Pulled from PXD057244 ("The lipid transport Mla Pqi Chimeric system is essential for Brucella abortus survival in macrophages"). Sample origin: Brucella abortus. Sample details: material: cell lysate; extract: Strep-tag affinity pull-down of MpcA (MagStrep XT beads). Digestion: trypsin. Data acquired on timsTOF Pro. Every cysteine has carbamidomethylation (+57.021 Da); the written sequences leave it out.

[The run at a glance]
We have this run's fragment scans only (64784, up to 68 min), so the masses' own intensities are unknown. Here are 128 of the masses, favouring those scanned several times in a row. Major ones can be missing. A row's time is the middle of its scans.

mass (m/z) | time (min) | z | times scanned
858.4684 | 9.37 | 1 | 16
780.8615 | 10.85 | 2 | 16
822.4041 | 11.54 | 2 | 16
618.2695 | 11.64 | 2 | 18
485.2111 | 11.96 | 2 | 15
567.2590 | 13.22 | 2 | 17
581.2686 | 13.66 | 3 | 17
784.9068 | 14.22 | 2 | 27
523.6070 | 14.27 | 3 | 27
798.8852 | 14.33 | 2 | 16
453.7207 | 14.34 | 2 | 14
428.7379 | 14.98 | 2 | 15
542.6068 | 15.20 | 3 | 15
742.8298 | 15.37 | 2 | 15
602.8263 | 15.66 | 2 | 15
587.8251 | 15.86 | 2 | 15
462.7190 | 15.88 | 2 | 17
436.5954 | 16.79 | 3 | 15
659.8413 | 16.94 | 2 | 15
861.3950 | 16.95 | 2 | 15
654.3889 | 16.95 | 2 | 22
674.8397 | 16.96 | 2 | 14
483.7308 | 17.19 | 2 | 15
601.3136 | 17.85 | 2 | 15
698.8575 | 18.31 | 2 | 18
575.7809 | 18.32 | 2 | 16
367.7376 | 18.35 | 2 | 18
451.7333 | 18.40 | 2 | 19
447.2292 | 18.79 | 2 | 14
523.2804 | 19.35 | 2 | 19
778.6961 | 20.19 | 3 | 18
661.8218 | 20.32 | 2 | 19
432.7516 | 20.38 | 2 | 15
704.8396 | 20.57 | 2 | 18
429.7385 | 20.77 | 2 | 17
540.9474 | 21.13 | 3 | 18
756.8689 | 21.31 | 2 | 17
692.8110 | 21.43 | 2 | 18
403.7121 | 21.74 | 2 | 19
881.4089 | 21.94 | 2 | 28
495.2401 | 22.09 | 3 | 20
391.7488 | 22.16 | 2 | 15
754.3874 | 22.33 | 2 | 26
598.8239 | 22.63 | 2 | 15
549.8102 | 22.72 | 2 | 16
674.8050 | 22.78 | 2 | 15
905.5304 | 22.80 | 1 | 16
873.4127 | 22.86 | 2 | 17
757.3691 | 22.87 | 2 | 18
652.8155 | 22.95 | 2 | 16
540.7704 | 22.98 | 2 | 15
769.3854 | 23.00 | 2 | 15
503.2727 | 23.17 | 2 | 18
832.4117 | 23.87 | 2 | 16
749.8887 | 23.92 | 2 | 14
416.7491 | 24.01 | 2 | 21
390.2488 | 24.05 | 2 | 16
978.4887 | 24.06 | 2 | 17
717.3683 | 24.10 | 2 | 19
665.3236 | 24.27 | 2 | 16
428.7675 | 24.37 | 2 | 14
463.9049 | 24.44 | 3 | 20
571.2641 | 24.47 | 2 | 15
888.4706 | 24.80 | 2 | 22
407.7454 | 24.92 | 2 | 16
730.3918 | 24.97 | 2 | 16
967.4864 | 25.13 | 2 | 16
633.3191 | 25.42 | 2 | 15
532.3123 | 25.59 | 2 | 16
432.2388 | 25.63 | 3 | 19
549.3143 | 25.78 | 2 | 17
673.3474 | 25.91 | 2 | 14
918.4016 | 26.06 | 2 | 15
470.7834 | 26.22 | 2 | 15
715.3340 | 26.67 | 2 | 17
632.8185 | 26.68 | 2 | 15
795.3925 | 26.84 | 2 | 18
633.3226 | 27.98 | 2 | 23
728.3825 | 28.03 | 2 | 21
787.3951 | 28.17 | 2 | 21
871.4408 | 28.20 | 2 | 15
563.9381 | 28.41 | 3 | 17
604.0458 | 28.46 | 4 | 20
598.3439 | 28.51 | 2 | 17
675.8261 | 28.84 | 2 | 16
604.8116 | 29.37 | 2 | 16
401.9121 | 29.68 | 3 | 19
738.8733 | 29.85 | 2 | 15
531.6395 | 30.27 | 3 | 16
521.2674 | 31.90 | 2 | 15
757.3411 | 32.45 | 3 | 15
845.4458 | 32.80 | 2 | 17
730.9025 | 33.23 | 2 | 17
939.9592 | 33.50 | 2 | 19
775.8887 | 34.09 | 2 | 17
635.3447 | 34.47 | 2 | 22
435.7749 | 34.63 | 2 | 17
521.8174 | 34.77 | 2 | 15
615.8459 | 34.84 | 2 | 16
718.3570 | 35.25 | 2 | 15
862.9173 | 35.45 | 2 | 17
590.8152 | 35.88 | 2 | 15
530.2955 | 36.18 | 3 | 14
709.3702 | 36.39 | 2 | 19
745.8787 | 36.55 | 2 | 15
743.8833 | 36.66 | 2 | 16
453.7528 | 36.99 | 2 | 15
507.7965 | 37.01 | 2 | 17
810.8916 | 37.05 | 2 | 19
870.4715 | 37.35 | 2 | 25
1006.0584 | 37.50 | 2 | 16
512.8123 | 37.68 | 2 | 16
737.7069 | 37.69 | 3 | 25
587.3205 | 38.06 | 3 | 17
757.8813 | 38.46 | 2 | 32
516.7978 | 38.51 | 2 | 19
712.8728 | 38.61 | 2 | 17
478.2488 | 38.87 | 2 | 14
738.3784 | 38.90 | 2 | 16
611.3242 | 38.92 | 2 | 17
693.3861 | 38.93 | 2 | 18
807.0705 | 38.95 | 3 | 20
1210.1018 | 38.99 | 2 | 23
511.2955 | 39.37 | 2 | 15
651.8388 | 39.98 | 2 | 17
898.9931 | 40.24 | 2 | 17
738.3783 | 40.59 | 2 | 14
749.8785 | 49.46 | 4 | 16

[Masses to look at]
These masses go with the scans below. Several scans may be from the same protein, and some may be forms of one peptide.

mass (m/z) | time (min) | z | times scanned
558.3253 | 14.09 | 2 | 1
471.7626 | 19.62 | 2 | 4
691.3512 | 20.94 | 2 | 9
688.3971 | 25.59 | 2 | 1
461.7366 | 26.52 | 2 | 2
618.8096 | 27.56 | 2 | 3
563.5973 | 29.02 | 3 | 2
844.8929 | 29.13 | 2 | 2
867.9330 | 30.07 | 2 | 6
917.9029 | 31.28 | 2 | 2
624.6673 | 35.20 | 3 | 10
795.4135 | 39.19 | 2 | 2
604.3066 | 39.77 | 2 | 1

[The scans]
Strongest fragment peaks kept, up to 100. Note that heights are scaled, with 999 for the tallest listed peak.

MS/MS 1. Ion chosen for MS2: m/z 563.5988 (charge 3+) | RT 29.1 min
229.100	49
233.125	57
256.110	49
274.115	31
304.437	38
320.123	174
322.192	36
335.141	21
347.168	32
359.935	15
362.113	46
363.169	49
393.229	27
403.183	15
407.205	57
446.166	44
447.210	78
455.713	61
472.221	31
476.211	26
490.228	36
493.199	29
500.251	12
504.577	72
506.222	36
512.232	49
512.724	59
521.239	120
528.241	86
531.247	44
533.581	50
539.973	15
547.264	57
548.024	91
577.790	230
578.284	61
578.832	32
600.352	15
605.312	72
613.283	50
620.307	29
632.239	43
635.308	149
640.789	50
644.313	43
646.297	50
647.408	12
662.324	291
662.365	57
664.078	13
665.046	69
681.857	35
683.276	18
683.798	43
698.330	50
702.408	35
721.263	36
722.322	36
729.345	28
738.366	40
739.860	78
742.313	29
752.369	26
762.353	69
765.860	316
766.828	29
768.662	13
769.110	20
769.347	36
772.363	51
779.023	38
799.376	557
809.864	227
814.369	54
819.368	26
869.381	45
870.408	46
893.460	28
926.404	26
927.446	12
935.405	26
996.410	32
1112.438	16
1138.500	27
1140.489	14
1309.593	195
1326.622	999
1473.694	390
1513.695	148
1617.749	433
Call: ASGFGDLNQHGPDAFR, 99%
Protein: methylmalonate-semialdehyde dehydrogenase (CoA acylating) (mmsA, Q57B58)
Explained peaks:
- y12, 1326.622
- y7, 799.376
- y15, 1617.749
- y13, 1473.694
- y14++, 765.860
- y6, 662.324
- y10++, 577.790
- y12-NH3, 1309.593
- FGD internal, 320.123
- y11++, 635.308
- y14-NH3, 1513.695
- y9++, 521.239
- y5, 605.312
- b8, 762.353
- y8-NH3++, 455.713
- y9-NH3++, 512.724
- b4, 363.169
- y9-H2O++, 512.232
- y6-H2O, 644.313
- y2, 322.192
- y3, 393.229
- y8, 927.446

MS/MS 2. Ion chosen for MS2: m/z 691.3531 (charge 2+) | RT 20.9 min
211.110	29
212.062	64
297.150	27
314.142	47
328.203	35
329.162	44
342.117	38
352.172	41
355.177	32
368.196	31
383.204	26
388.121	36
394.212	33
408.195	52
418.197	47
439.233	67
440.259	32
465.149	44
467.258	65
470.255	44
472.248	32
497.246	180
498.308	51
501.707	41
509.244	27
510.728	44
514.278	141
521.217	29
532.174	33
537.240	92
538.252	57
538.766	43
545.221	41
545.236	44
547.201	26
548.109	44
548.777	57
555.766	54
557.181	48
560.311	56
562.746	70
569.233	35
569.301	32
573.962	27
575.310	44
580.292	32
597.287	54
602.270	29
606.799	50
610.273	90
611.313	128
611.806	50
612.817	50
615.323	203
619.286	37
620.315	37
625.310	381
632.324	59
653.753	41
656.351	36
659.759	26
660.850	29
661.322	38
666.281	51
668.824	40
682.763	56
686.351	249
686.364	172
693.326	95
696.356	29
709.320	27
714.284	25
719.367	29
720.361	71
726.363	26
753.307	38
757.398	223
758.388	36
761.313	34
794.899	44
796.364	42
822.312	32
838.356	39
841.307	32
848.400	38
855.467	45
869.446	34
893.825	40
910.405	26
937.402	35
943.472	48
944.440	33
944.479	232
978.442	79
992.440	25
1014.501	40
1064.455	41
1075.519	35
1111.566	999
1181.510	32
Call: AAQPAWAATNPQR, 99%
Protein: methylmalonate-semialdehyde dehydrogenase (CoA acylating) (mmsA, Q57B58)
Explained peaks:
- y10, 1111.566
- b6, 625.310
- y7, 757.398
- y5, 615.323
- y4-NH3, 497.246
- y6, 686.364
- y4, 514.278
- y11-H2O++, 611.313
- b5, 439.233
- y11-NH3++, 611.806
- y8, 943.472
- AWA internal, 329.162
- y9, 1014.501
- y11++, 620.315
- PAW internal, 355.177
- y8++, 472.248
- b4, 368.196
- b7, 696.356
- y3-NH3, 383.204

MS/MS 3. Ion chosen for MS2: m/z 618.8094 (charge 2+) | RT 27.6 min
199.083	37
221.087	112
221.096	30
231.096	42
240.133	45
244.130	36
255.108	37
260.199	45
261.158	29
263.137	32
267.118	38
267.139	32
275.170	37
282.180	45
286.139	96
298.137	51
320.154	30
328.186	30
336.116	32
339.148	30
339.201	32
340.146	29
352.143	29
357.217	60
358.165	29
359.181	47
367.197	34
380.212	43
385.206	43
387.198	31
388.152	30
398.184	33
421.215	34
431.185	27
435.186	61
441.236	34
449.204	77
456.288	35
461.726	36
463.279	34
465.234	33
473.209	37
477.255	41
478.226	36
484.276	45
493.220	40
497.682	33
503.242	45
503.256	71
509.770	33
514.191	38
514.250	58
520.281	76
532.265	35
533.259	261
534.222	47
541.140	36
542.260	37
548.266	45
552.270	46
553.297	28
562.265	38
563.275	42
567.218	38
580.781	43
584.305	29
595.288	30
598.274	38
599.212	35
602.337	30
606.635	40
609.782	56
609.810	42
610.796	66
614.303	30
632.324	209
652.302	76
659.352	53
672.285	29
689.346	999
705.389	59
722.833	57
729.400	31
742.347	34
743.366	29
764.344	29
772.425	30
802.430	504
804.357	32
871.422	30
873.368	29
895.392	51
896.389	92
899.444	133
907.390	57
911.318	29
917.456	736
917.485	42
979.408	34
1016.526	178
Call: GYVDLGVEEGAK, 99%
Protein: methylmalonate-semialdehyde dehydrogenase (CoA acylating) (mmsA, Q57B58)
Explained peaks:
- y7, 689.346
- y9, 917.456
- y8, 802.430
- y5, 533.259
- y6, 632.324
- y10, 1016.526
- y9-H2O, 899.444
- DLG internal, 286.139
- b4, 435.186
- b5, 548.266
- VDLG internal, 385.206
- y3, 275.170
- YV internal, 263.137
- VDL internal, 328.186

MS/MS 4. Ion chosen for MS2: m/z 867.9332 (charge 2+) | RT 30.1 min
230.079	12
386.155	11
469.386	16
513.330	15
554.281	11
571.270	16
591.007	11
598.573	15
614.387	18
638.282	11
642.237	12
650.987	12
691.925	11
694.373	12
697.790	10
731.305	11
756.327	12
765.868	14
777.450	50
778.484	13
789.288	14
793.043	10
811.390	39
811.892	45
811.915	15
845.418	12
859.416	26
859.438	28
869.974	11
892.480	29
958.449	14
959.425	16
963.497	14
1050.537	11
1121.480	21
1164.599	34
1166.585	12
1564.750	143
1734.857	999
Call: IGPSTDNSADYGPLVTK, 99%
Protein: methylmalonate-semialdehyde dehydrogenase (CoA acylating) (mmsA, Q57B58)
Explained peaks:
- p, 1734.857
- y15, 1564.750
- y7, 777.450
- y16++ iso1, 811.892
- y16++, 811.390
- y11, 1164.599
- y8, 892.480
- p-NH3++, 859.416
- b11, 1121.480
- y6, 614.387
- b6, 571.270
- y9, 963.497
- y10, 1050.537

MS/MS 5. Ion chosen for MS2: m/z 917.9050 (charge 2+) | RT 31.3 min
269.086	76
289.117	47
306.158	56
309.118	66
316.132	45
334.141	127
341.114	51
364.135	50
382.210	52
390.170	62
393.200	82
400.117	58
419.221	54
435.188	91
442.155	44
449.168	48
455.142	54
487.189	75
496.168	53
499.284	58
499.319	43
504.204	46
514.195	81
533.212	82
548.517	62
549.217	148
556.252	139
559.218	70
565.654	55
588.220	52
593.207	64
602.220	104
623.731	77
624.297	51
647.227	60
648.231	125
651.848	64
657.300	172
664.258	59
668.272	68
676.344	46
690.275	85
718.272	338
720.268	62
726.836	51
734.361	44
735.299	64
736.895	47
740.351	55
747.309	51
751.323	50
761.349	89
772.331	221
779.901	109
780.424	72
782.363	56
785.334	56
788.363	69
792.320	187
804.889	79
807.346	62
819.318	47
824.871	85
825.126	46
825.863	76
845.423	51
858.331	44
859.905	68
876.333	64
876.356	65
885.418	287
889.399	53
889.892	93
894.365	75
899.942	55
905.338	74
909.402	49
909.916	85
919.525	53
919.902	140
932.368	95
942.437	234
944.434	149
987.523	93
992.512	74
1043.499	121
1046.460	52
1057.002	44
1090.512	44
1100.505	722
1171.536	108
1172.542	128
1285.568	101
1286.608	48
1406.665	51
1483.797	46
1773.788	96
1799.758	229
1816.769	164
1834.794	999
Call: GEFTDNAGTGIDTYSMR, 99%
Protein: methylmalonate-semialdehyde dehydrogenase (CoA acylating) (mmsA, Q57B58)
Explained peaks:
- p, 1834.794
- y10, 1100.505
- b7-NH3, 718.272
- y7, 885.418
- y8, 942.437
- y6, 772.331
- b8, 792.320
- y5, 657.300
- y4, 556.252
- y11 iso1, 1172.542
- b3, 334.141
- y9, 1043.499
- y11, 1171.536
- y12, 1285.568
- b10-H2O, 932.368
- b4, 435.188
- y15++, 824.871
- b7, 735.299
- b9-NH3, 876.333
- b6-NH3, 647.227
- b6, 664.258
- y2, 306.158
- y16++, 889.399
- b11-NH3, 1046.460
- y14++, 751.323
- p-NH3++, 909.402
- b3-H2O, 316.132

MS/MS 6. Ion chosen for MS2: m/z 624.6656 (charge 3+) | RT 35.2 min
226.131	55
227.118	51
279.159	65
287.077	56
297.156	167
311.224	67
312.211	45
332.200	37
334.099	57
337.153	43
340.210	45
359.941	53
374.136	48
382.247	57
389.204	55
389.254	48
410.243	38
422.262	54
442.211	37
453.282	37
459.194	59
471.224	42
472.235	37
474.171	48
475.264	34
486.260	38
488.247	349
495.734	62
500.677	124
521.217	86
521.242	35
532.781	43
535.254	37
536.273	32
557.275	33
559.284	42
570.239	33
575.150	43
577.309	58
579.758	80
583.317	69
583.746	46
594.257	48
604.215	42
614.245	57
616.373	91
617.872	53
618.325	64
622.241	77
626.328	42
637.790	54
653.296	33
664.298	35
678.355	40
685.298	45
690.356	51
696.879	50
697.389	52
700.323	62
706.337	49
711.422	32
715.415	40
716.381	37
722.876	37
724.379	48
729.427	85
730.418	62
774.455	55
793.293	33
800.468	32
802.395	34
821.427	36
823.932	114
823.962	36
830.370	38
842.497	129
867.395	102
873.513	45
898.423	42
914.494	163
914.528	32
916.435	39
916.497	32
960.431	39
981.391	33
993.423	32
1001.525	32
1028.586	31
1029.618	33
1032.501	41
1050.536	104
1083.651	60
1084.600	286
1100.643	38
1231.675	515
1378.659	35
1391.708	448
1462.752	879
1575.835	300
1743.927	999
Call: AGPAIACGNAFILKPSER, 99%
Protein: methylmalonate-semialdehyde dehydrogenase (CoA acylating) (mmsA, Q57B58)
Explained peaks:
- y16, 1743.927
- y13, 1462.752
- y11, 1231.675
- y12, 1391.708
- y4, 488.247
- y14, 1575.835
- b4, 297.156
- y15++, 823.932
- y6, 729.427
- a5, 382.247
- y4-NH3, 471.224
- b5, 410.243
- AFI internal, 332.200
- y13-H2O++, 722.876
- y6-H2O, 711.422

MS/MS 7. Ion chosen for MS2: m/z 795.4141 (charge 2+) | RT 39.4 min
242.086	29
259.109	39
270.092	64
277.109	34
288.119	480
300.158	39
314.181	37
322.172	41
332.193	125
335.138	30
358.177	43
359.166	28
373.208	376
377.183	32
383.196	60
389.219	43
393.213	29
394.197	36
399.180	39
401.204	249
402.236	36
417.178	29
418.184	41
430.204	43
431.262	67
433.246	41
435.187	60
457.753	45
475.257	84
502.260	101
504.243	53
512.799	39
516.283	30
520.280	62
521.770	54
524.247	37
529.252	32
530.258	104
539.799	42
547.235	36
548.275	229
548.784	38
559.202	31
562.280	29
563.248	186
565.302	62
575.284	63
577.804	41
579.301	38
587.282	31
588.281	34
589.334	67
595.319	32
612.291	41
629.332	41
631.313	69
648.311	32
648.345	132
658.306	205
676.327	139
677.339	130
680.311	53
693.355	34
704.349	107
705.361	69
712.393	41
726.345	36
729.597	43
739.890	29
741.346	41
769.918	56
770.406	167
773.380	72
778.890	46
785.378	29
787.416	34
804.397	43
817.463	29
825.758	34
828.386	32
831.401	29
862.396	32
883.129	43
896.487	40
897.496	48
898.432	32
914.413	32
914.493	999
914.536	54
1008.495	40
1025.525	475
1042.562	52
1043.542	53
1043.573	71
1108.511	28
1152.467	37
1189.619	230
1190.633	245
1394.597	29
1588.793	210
Call: TADIFQPLDGTVQGK, 99%
Protein: methylmalonate-semialdehyde dehydrogenase (CoA acylating) (mmsA, Q57B58)
Explained peaks:
- y9, 914.493
- b3, 288.119
- y10-NH3, 1025.525
- a4, 373.208
- b4, 401.204
- y11 iso1, 1190.633
- y11, 1189.619
- b5, 548.275
- b6-H2O, 658.306
- b6, 676.327
- y3, 332.193
- y7, 704.349
- b5-H2O, 530.258
- b7, 773.380
- y4, 431.262
- y6, 589.334
- a5, 520.280
- b4-H2O, 383.196
- y10++, 521.770
- DIFQ internal, 504.243
- y10, 1042.562
- y9++, 457.753
- IFQ internal, 389.219
- y9-H2O, 896.487
- ADI internal, 300.158
- y3-H2O, 314.181
- y11++, 595.319

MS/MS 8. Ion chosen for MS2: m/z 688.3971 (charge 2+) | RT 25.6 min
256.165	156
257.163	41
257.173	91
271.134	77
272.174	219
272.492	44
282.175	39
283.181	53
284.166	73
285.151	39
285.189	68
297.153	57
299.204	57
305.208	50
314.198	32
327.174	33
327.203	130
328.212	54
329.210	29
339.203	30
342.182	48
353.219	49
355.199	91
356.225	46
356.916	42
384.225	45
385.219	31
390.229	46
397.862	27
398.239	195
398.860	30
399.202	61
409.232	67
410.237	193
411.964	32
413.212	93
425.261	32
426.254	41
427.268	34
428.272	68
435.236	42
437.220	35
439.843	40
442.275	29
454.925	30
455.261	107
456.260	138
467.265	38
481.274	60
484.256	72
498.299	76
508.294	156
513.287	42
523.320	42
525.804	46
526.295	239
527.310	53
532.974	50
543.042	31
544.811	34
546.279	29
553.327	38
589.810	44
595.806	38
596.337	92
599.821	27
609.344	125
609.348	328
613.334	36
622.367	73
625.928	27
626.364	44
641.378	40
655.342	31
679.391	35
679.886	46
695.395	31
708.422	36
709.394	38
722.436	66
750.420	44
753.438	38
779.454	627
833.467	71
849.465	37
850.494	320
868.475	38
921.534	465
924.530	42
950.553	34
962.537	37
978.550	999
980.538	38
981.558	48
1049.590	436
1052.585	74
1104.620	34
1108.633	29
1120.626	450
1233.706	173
Call: AALAAGAAGLTVHPR, 99%
Protein: Pyridoxine 5'-phosphate synthase (pdxJ, Q57CC2)
Explained peaks:
- y10, 978.550
- y7, 779.454
- y9, 921.534
- y12, 1120.626
- y11, 1049.590
- y5, 609.348
- y8, 850.494
- b7, 526.295
- y2, 272.174
- b5, 398.239
- y13, 1233.706
- b3, 256.165
- y4, 508.294
- b4, 327.203
- b6, 455.261
- y8-NH3, 833.467
- y3, 409.232
- y6, 722.436
- y10-NH3++, 481.274
- y7++, 390.229
- p-NH3++, 679.886
- TVHP internal, 435.236
- b11, 868.475
- p-H2O++, 679.391
- a6, 427.268
- b13, 1104.620

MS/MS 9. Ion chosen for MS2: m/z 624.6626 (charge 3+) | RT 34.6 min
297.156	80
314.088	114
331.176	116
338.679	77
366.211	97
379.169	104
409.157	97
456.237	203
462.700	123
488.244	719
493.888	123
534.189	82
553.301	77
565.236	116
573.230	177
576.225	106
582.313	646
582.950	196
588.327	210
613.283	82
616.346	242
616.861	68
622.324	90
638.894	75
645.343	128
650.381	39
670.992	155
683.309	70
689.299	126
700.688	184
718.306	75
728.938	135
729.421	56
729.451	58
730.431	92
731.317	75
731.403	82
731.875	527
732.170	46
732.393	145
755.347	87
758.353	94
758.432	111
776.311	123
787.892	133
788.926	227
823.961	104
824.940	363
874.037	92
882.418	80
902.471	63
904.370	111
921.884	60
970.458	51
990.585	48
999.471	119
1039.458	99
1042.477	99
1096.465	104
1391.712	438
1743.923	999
The same precursor as scan 6. Recurring here: scan 6's b4, y4, y6, y12 and y16.
Call: AGPAIACGNAFILKPSER, 90%
Protein: methylmalonate-semialdehyde dehydrogenase (CoA acylating) (mmsA, Q57B58)
Explained peaks:
- y16, 1743.923
- y4, 488.244
- y13++, 731.875
- y12, 1391.712
- y5, 616.346
- b15-H2O++, 732.393
- b4, 297.156
- y6, 729.421

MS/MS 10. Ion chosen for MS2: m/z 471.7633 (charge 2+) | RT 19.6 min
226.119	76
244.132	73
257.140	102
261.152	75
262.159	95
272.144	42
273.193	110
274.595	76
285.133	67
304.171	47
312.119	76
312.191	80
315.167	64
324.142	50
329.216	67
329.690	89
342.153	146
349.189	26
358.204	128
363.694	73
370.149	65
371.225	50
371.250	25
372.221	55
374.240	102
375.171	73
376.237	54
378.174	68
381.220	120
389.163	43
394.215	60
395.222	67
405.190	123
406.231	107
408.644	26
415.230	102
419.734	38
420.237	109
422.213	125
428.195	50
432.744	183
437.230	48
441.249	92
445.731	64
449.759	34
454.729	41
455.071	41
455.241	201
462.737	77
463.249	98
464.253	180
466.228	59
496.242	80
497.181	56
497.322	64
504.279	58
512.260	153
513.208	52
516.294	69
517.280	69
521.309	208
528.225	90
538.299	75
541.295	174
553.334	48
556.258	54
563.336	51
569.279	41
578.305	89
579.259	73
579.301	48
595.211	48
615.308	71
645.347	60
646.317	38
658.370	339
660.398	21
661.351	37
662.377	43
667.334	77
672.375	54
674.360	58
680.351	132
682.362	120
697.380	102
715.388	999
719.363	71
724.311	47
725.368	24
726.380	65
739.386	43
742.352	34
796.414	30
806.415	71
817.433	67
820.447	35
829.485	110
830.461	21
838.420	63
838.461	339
Call: NIGHFIGGK, 99%
Protein: methylmalonate-semialdehyde dehydrogenase (CoA acylating) (mmsA, Q57B58)
Explained peaks:
- y7, 715.388
- y6, 658.370
- y5, 521.309
- IGHF internal, 455.241
- y7++, 358.204
- b4, 422.213
- b4-NH3, 405.190
- b6, 682.362
- y8-NH3++, 406.231
- y4, 374.240
- p-NH3++, 463.249
- y6++, 329.690
- y3, 261.152
- y3-NH3, 244.132
- y5-NH3, 504.279
- b7, 739.386
- b5, 569.279
- b8, 796.414

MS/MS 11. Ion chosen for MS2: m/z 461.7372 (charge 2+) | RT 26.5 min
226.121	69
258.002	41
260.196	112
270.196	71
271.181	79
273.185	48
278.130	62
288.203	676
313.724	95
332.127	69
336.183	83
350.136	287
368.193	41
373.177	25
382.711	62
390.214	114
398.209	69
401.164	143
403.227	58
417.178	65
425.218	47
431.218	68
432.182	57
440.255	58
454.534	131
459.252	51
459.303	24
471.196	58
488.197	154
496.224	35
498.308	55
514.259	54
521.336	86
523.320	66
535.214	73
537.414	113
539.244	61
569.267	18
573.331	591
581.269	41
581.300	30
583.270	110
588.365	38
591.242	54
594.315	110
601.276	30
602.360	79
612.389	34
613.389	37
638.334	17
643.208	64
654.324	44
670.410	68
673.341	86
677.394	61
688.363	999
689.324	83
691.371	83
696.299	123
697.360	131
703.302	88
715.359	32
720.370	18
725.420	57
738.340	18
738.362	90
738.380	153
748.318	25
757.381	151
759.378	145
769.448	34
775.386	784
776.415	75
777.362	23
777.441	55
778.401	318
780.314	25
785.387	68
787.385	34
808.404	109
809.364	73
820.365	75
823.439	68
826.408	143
Call: FSDLGDIR, 99%
Protein: Pyridoxine 5'-phosphate synthase (pdxJ, Q57CC2)
Explained peaks:
- y6, 688.363
- y7, 775.386
- y2, 288.203
- y5, 573.331
- b3, 350.136
- y7-H2O, 757.381
- DLGD internal, 401.164
- y2-NH3, 271.181
- b3-H2O, 332.127
- y3, 403.227

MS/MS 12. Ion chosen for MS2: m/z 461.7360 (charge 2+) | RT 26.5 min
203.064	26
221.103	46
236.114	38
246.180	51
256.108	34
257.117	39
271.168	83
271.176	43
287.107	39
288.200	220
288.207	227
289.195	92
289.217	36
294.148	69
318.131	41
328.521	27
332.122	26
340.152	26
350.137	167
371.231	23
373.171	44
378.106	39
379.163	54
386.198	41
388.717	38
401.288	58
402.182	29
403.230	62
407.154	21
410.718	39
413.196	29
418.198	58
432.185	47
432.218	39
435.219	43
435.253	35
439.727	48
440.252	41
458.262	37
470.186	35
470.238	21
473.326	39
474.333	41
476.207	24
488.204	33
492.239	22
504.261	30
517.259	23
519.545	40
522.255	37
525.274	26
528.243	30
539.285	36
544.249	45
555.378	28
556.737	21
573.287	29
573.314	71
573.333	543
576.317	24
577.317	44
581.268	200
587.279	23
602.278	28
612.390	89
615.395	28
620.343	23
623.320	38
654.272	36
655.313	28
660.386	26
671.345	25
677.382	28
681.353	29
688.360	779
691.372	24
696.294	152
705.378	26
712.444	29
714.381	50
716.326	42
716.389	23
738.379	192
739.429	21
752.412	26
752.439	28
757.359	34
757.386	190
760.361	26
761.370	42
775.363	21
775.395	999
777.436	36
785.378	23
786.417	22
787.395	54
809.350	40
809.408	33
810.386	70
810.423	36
The same precursor as scan 11 and at about the same time. Recurring here: that scan's b3, y2, y3, y5, y6 and y7.
Call: FSDLGDIR, 99%
Protein: Pyridoxine 5'-phosphate synthase (pdxJ, Q57CC2)
Explained peaks:
- y7, 775.395
- y6, 688.360
- y5, 573.333
- y2, 288.200
- y7-H2O, 757.386
- b3, 350.137
- y3, 403.230
- SDLG internal, 373.171
- y2-NH3, 271.176
- y3-NH3, 386.198
- SD internal, 203.064
- b3-H2O, 332.122
- y6-NH3, 671.345

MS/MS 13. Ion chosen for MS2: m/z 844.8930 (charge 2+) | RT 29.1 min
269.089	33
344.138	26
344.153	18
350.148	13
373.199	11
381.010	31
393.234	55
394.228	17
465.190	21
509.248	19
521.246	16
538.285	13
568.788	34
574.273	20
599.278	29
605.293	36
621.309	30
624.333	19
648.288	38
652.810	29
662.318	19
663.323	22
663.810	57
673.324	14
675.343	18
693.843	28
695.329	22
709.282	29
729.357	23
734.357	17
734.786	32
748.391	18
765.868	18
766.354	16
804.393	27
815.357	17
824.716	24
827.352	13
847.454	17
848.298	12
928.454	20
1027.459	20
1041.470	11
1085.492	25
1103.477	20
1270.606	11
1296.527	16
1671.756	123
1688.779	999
Same neutral mass as scan 1, in a different charge state and at about the same time. Shared peaks include scan 1's y6, y9++ and y14++.
Call: ASGFGDLNQHGPDAFR, 90%
Protein: methylmalonate-semialdehyde dehydrogenase (CoA acylating) (mmsA, Q57B58)
Explained peaks:
- y12++, 663.810
- b7, 648.288
- y5, 605.293
- y10-H2O++, 568.788
- b10, 1027.459
- y6, 662.318
- y14++, 765.868
- y9++, 521.246
- b13, 1296.527
- y9, 1041.470

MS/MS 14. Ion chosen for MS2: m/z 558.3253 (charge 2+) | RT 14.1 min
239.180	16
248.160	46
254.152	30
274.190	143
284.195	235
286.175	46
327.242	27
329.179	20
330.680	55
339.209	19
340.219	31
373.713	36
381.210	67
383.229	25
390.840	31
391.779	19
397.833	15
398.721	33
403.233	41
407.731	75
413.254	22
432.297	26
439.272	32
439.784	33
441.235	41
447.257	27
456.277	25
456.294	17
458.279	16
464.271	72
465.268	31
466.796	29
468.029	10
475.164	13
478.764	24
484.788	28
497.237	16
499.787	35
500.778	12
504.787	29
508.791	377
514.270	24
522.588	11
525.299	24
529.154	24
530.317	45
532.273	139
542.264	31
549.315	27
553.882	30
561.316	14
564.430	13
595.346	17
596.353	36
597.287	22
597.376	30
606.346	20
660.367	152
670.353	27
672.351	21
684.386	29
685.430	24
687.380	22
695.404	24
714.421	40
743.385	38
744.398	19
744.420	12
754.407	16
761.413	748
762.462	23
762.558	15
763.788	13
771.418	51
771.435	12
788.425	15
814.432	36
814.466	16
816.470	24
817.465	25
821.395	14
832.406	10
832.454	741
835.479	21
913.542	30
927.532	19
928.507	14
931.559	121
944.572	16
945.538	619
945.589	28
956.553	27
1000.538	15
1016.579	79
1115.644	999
Call: VALATKEEVR, 99%
Protein: methylmalonate-semialdehyde dehydrogenase (CoA acylating) (mmsA, Q57B58)
Explained peaks:
- p, 1115.644
- y6, 761.413
- y7, 832.454
- y8, 945.538
- y9++, 508.791
- b3, 284.195
- y5, 660.367
- y2, 274.190
- y4, 532.273
- y9, 1016.579
- y7-H2O++, 407.731
- y8-H2O++, 464.271
- y6++, 381.210
- LAT internal, 286.175
- y3, 403.233
- y7-H2O, 814.432
- y9-H2O++, 499.787
- p-H2O++, 549.315
- b5, 456.277
- y4-H2O, 514.270
- b7-H2O, 695.404
- y6-NH3, 744.398
- y8-H2O, 927.532
- y8-NH3, 928.507

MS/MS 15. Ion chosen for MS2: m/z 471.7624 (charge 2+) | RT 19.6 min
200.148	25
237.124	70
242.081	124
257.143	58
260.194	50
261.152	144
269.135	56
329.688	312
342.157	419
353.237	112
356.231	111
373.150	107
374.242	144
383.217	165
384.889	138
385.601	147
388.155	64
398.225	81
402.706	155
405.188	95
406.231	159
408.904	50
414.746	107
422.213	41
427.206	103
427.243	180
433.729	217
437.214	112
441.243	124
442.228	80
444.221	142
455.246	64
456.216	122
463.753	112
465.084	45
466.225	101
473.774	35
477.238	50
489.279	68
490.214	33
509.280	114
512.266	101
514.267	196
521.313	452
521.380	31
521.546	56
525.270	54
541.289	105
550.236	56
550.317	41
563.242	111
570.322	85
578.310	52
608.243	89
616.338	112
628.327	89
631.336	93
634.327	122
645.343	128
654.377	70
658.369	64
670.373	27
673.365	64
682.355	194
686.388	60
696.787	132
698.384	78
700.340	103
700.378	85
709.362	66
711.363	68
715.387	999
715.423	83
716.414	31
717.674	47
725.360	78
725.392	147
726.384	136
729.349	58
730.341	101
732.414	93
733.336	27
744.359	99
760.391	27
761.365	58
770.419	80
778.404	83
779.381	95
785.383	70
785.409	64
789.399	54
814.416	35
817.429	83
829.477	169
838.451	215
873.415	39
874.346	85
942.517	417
The same precursor as scan 10 and at about the same time. Recurring here: scan 10's b4, b6, y3, y4, y5, y6, y6++ and y7.
Call: NIGHFIGGK, 99%
Protein: methylmalonate-semialdehyde dehydrogenase (CoA acylating) (mmsA, Q57B58)
Explained peaks:
- y7, 715.387
- y5, 521.313
- GHF internal, 342.157
- p, 942.517
- y6++, 329.688
- b6, 682.355
- y8-NH3++, 406.231
- y3, 261.152
- y4, 374.242
- y4-H2O, 356.231
- y8++, 414.746
- b4-NH3, 405.188
- b8-NH3, 779.381
- b8-H2O, 778.404
- a6, 654.377
- y6, 658.369
- b4, 422.213

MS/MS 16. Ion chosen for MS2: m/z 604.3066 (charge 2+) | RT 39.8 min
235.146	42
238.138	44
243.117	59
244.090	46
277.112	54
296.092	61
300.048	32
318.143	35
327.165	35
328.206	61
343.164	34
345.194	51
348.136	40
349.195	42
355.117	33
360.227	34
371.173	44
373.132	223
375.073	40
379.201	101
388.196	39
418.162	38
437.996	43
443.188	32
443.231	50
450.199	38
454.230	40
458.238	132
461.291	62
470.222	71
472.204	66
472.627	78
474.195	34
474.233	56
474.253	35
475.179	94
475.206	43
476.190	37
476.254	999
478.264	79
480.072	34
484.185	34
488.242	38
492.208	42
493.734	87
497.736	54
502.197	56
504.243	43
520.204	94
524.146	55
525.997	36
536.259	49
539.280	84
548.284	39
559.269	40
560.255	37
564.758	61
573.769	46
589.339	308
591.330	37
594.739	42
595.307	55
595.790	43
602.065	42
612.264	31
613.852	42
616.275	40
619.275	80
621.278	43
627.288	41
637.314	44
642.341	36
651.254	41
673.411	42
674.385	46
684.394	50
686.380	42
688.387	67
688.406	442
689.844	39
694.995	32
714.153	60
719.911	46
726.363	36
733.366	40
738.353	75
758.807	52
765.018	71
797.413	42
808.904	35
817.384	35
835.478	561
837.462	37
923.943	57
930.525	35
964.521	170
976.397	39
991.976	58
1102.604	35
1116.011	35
Call: DGAEFVIPTMK, 99%
Protein: methylmalonate-semialdehyde dehydrogenase (CoA acylating) (mmsA, Q57B58)
Explained peaks:
- y4, 476.254
- y7, 835.478
- y6, 688.406
- y5, 589.339
- b4, 373.132
- y8, 964.521
- y4-H2O, 458.238
- y3, 379.201
- b5, 520.204
- b6, 619.275
- b5-H2O, 502.197
- p-H2O++, 595.307
- IPTM internal, 443.231
- b3, 244.090
- p-NH3++, 595.790
- a5, 492.208
- y8-NH3++, 474.253
- FVI internal, 360.227

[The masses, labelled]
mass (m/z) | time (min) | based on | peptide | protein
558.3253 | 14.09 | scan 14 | VALATKEEVR | mmsA
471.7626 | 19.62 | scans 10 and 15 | NIGHFIGGK | mmsA
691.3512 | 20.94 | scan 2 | AAQPAWAATNPQR | mmsA
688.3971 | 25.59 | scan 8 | AALAAGAAGLTVHPR | pdxJ
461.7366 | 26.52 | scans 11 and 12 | FSDLGDIR | pdxJ
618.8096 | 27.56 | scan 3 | GYVDLGVEEGAK | mmsA
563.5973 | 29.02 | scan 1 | ASGFGDLNQHGPDAFR | mmsA
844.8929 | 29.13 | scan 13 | ASGFGDLNQHGPDAFR | mmsA
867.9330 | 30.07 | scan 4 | IGPSTDNSADYGPLVTK | mmsA
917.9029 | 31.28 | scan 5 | GEFTDNAGTGIDTYSMR | mmsA
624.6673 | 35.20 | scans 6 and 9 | AGPAIACGNAFILKPSER | mmsA
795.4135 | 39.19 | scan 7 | TADIFQPLDGTVQGK | mmsA
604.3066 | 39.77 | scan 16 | DGAEFVIPTMK | mmsA

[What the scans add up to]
- Scans 1, 2, 3, 4, 5, 6, 7, 9, 10, 13, 14, 15 and 16: 10 peptides of methylmalonate-semialdehyde dehydrogenase (CoA acylating) (mmsA, Q57B58). These scans cover residues 3-11, 20-44, 52-64, 121-137, 160-177, 311-327, 335-346, 455-470 and 488-498 of its 498 residues.
- Scans 8, 11 and 12: 2 peptides of Pyridoxine 5'-phosphate synthase (pdxJ, Q57CC2). These scans cover residues 32-46 and 54-61 of its 246 residues.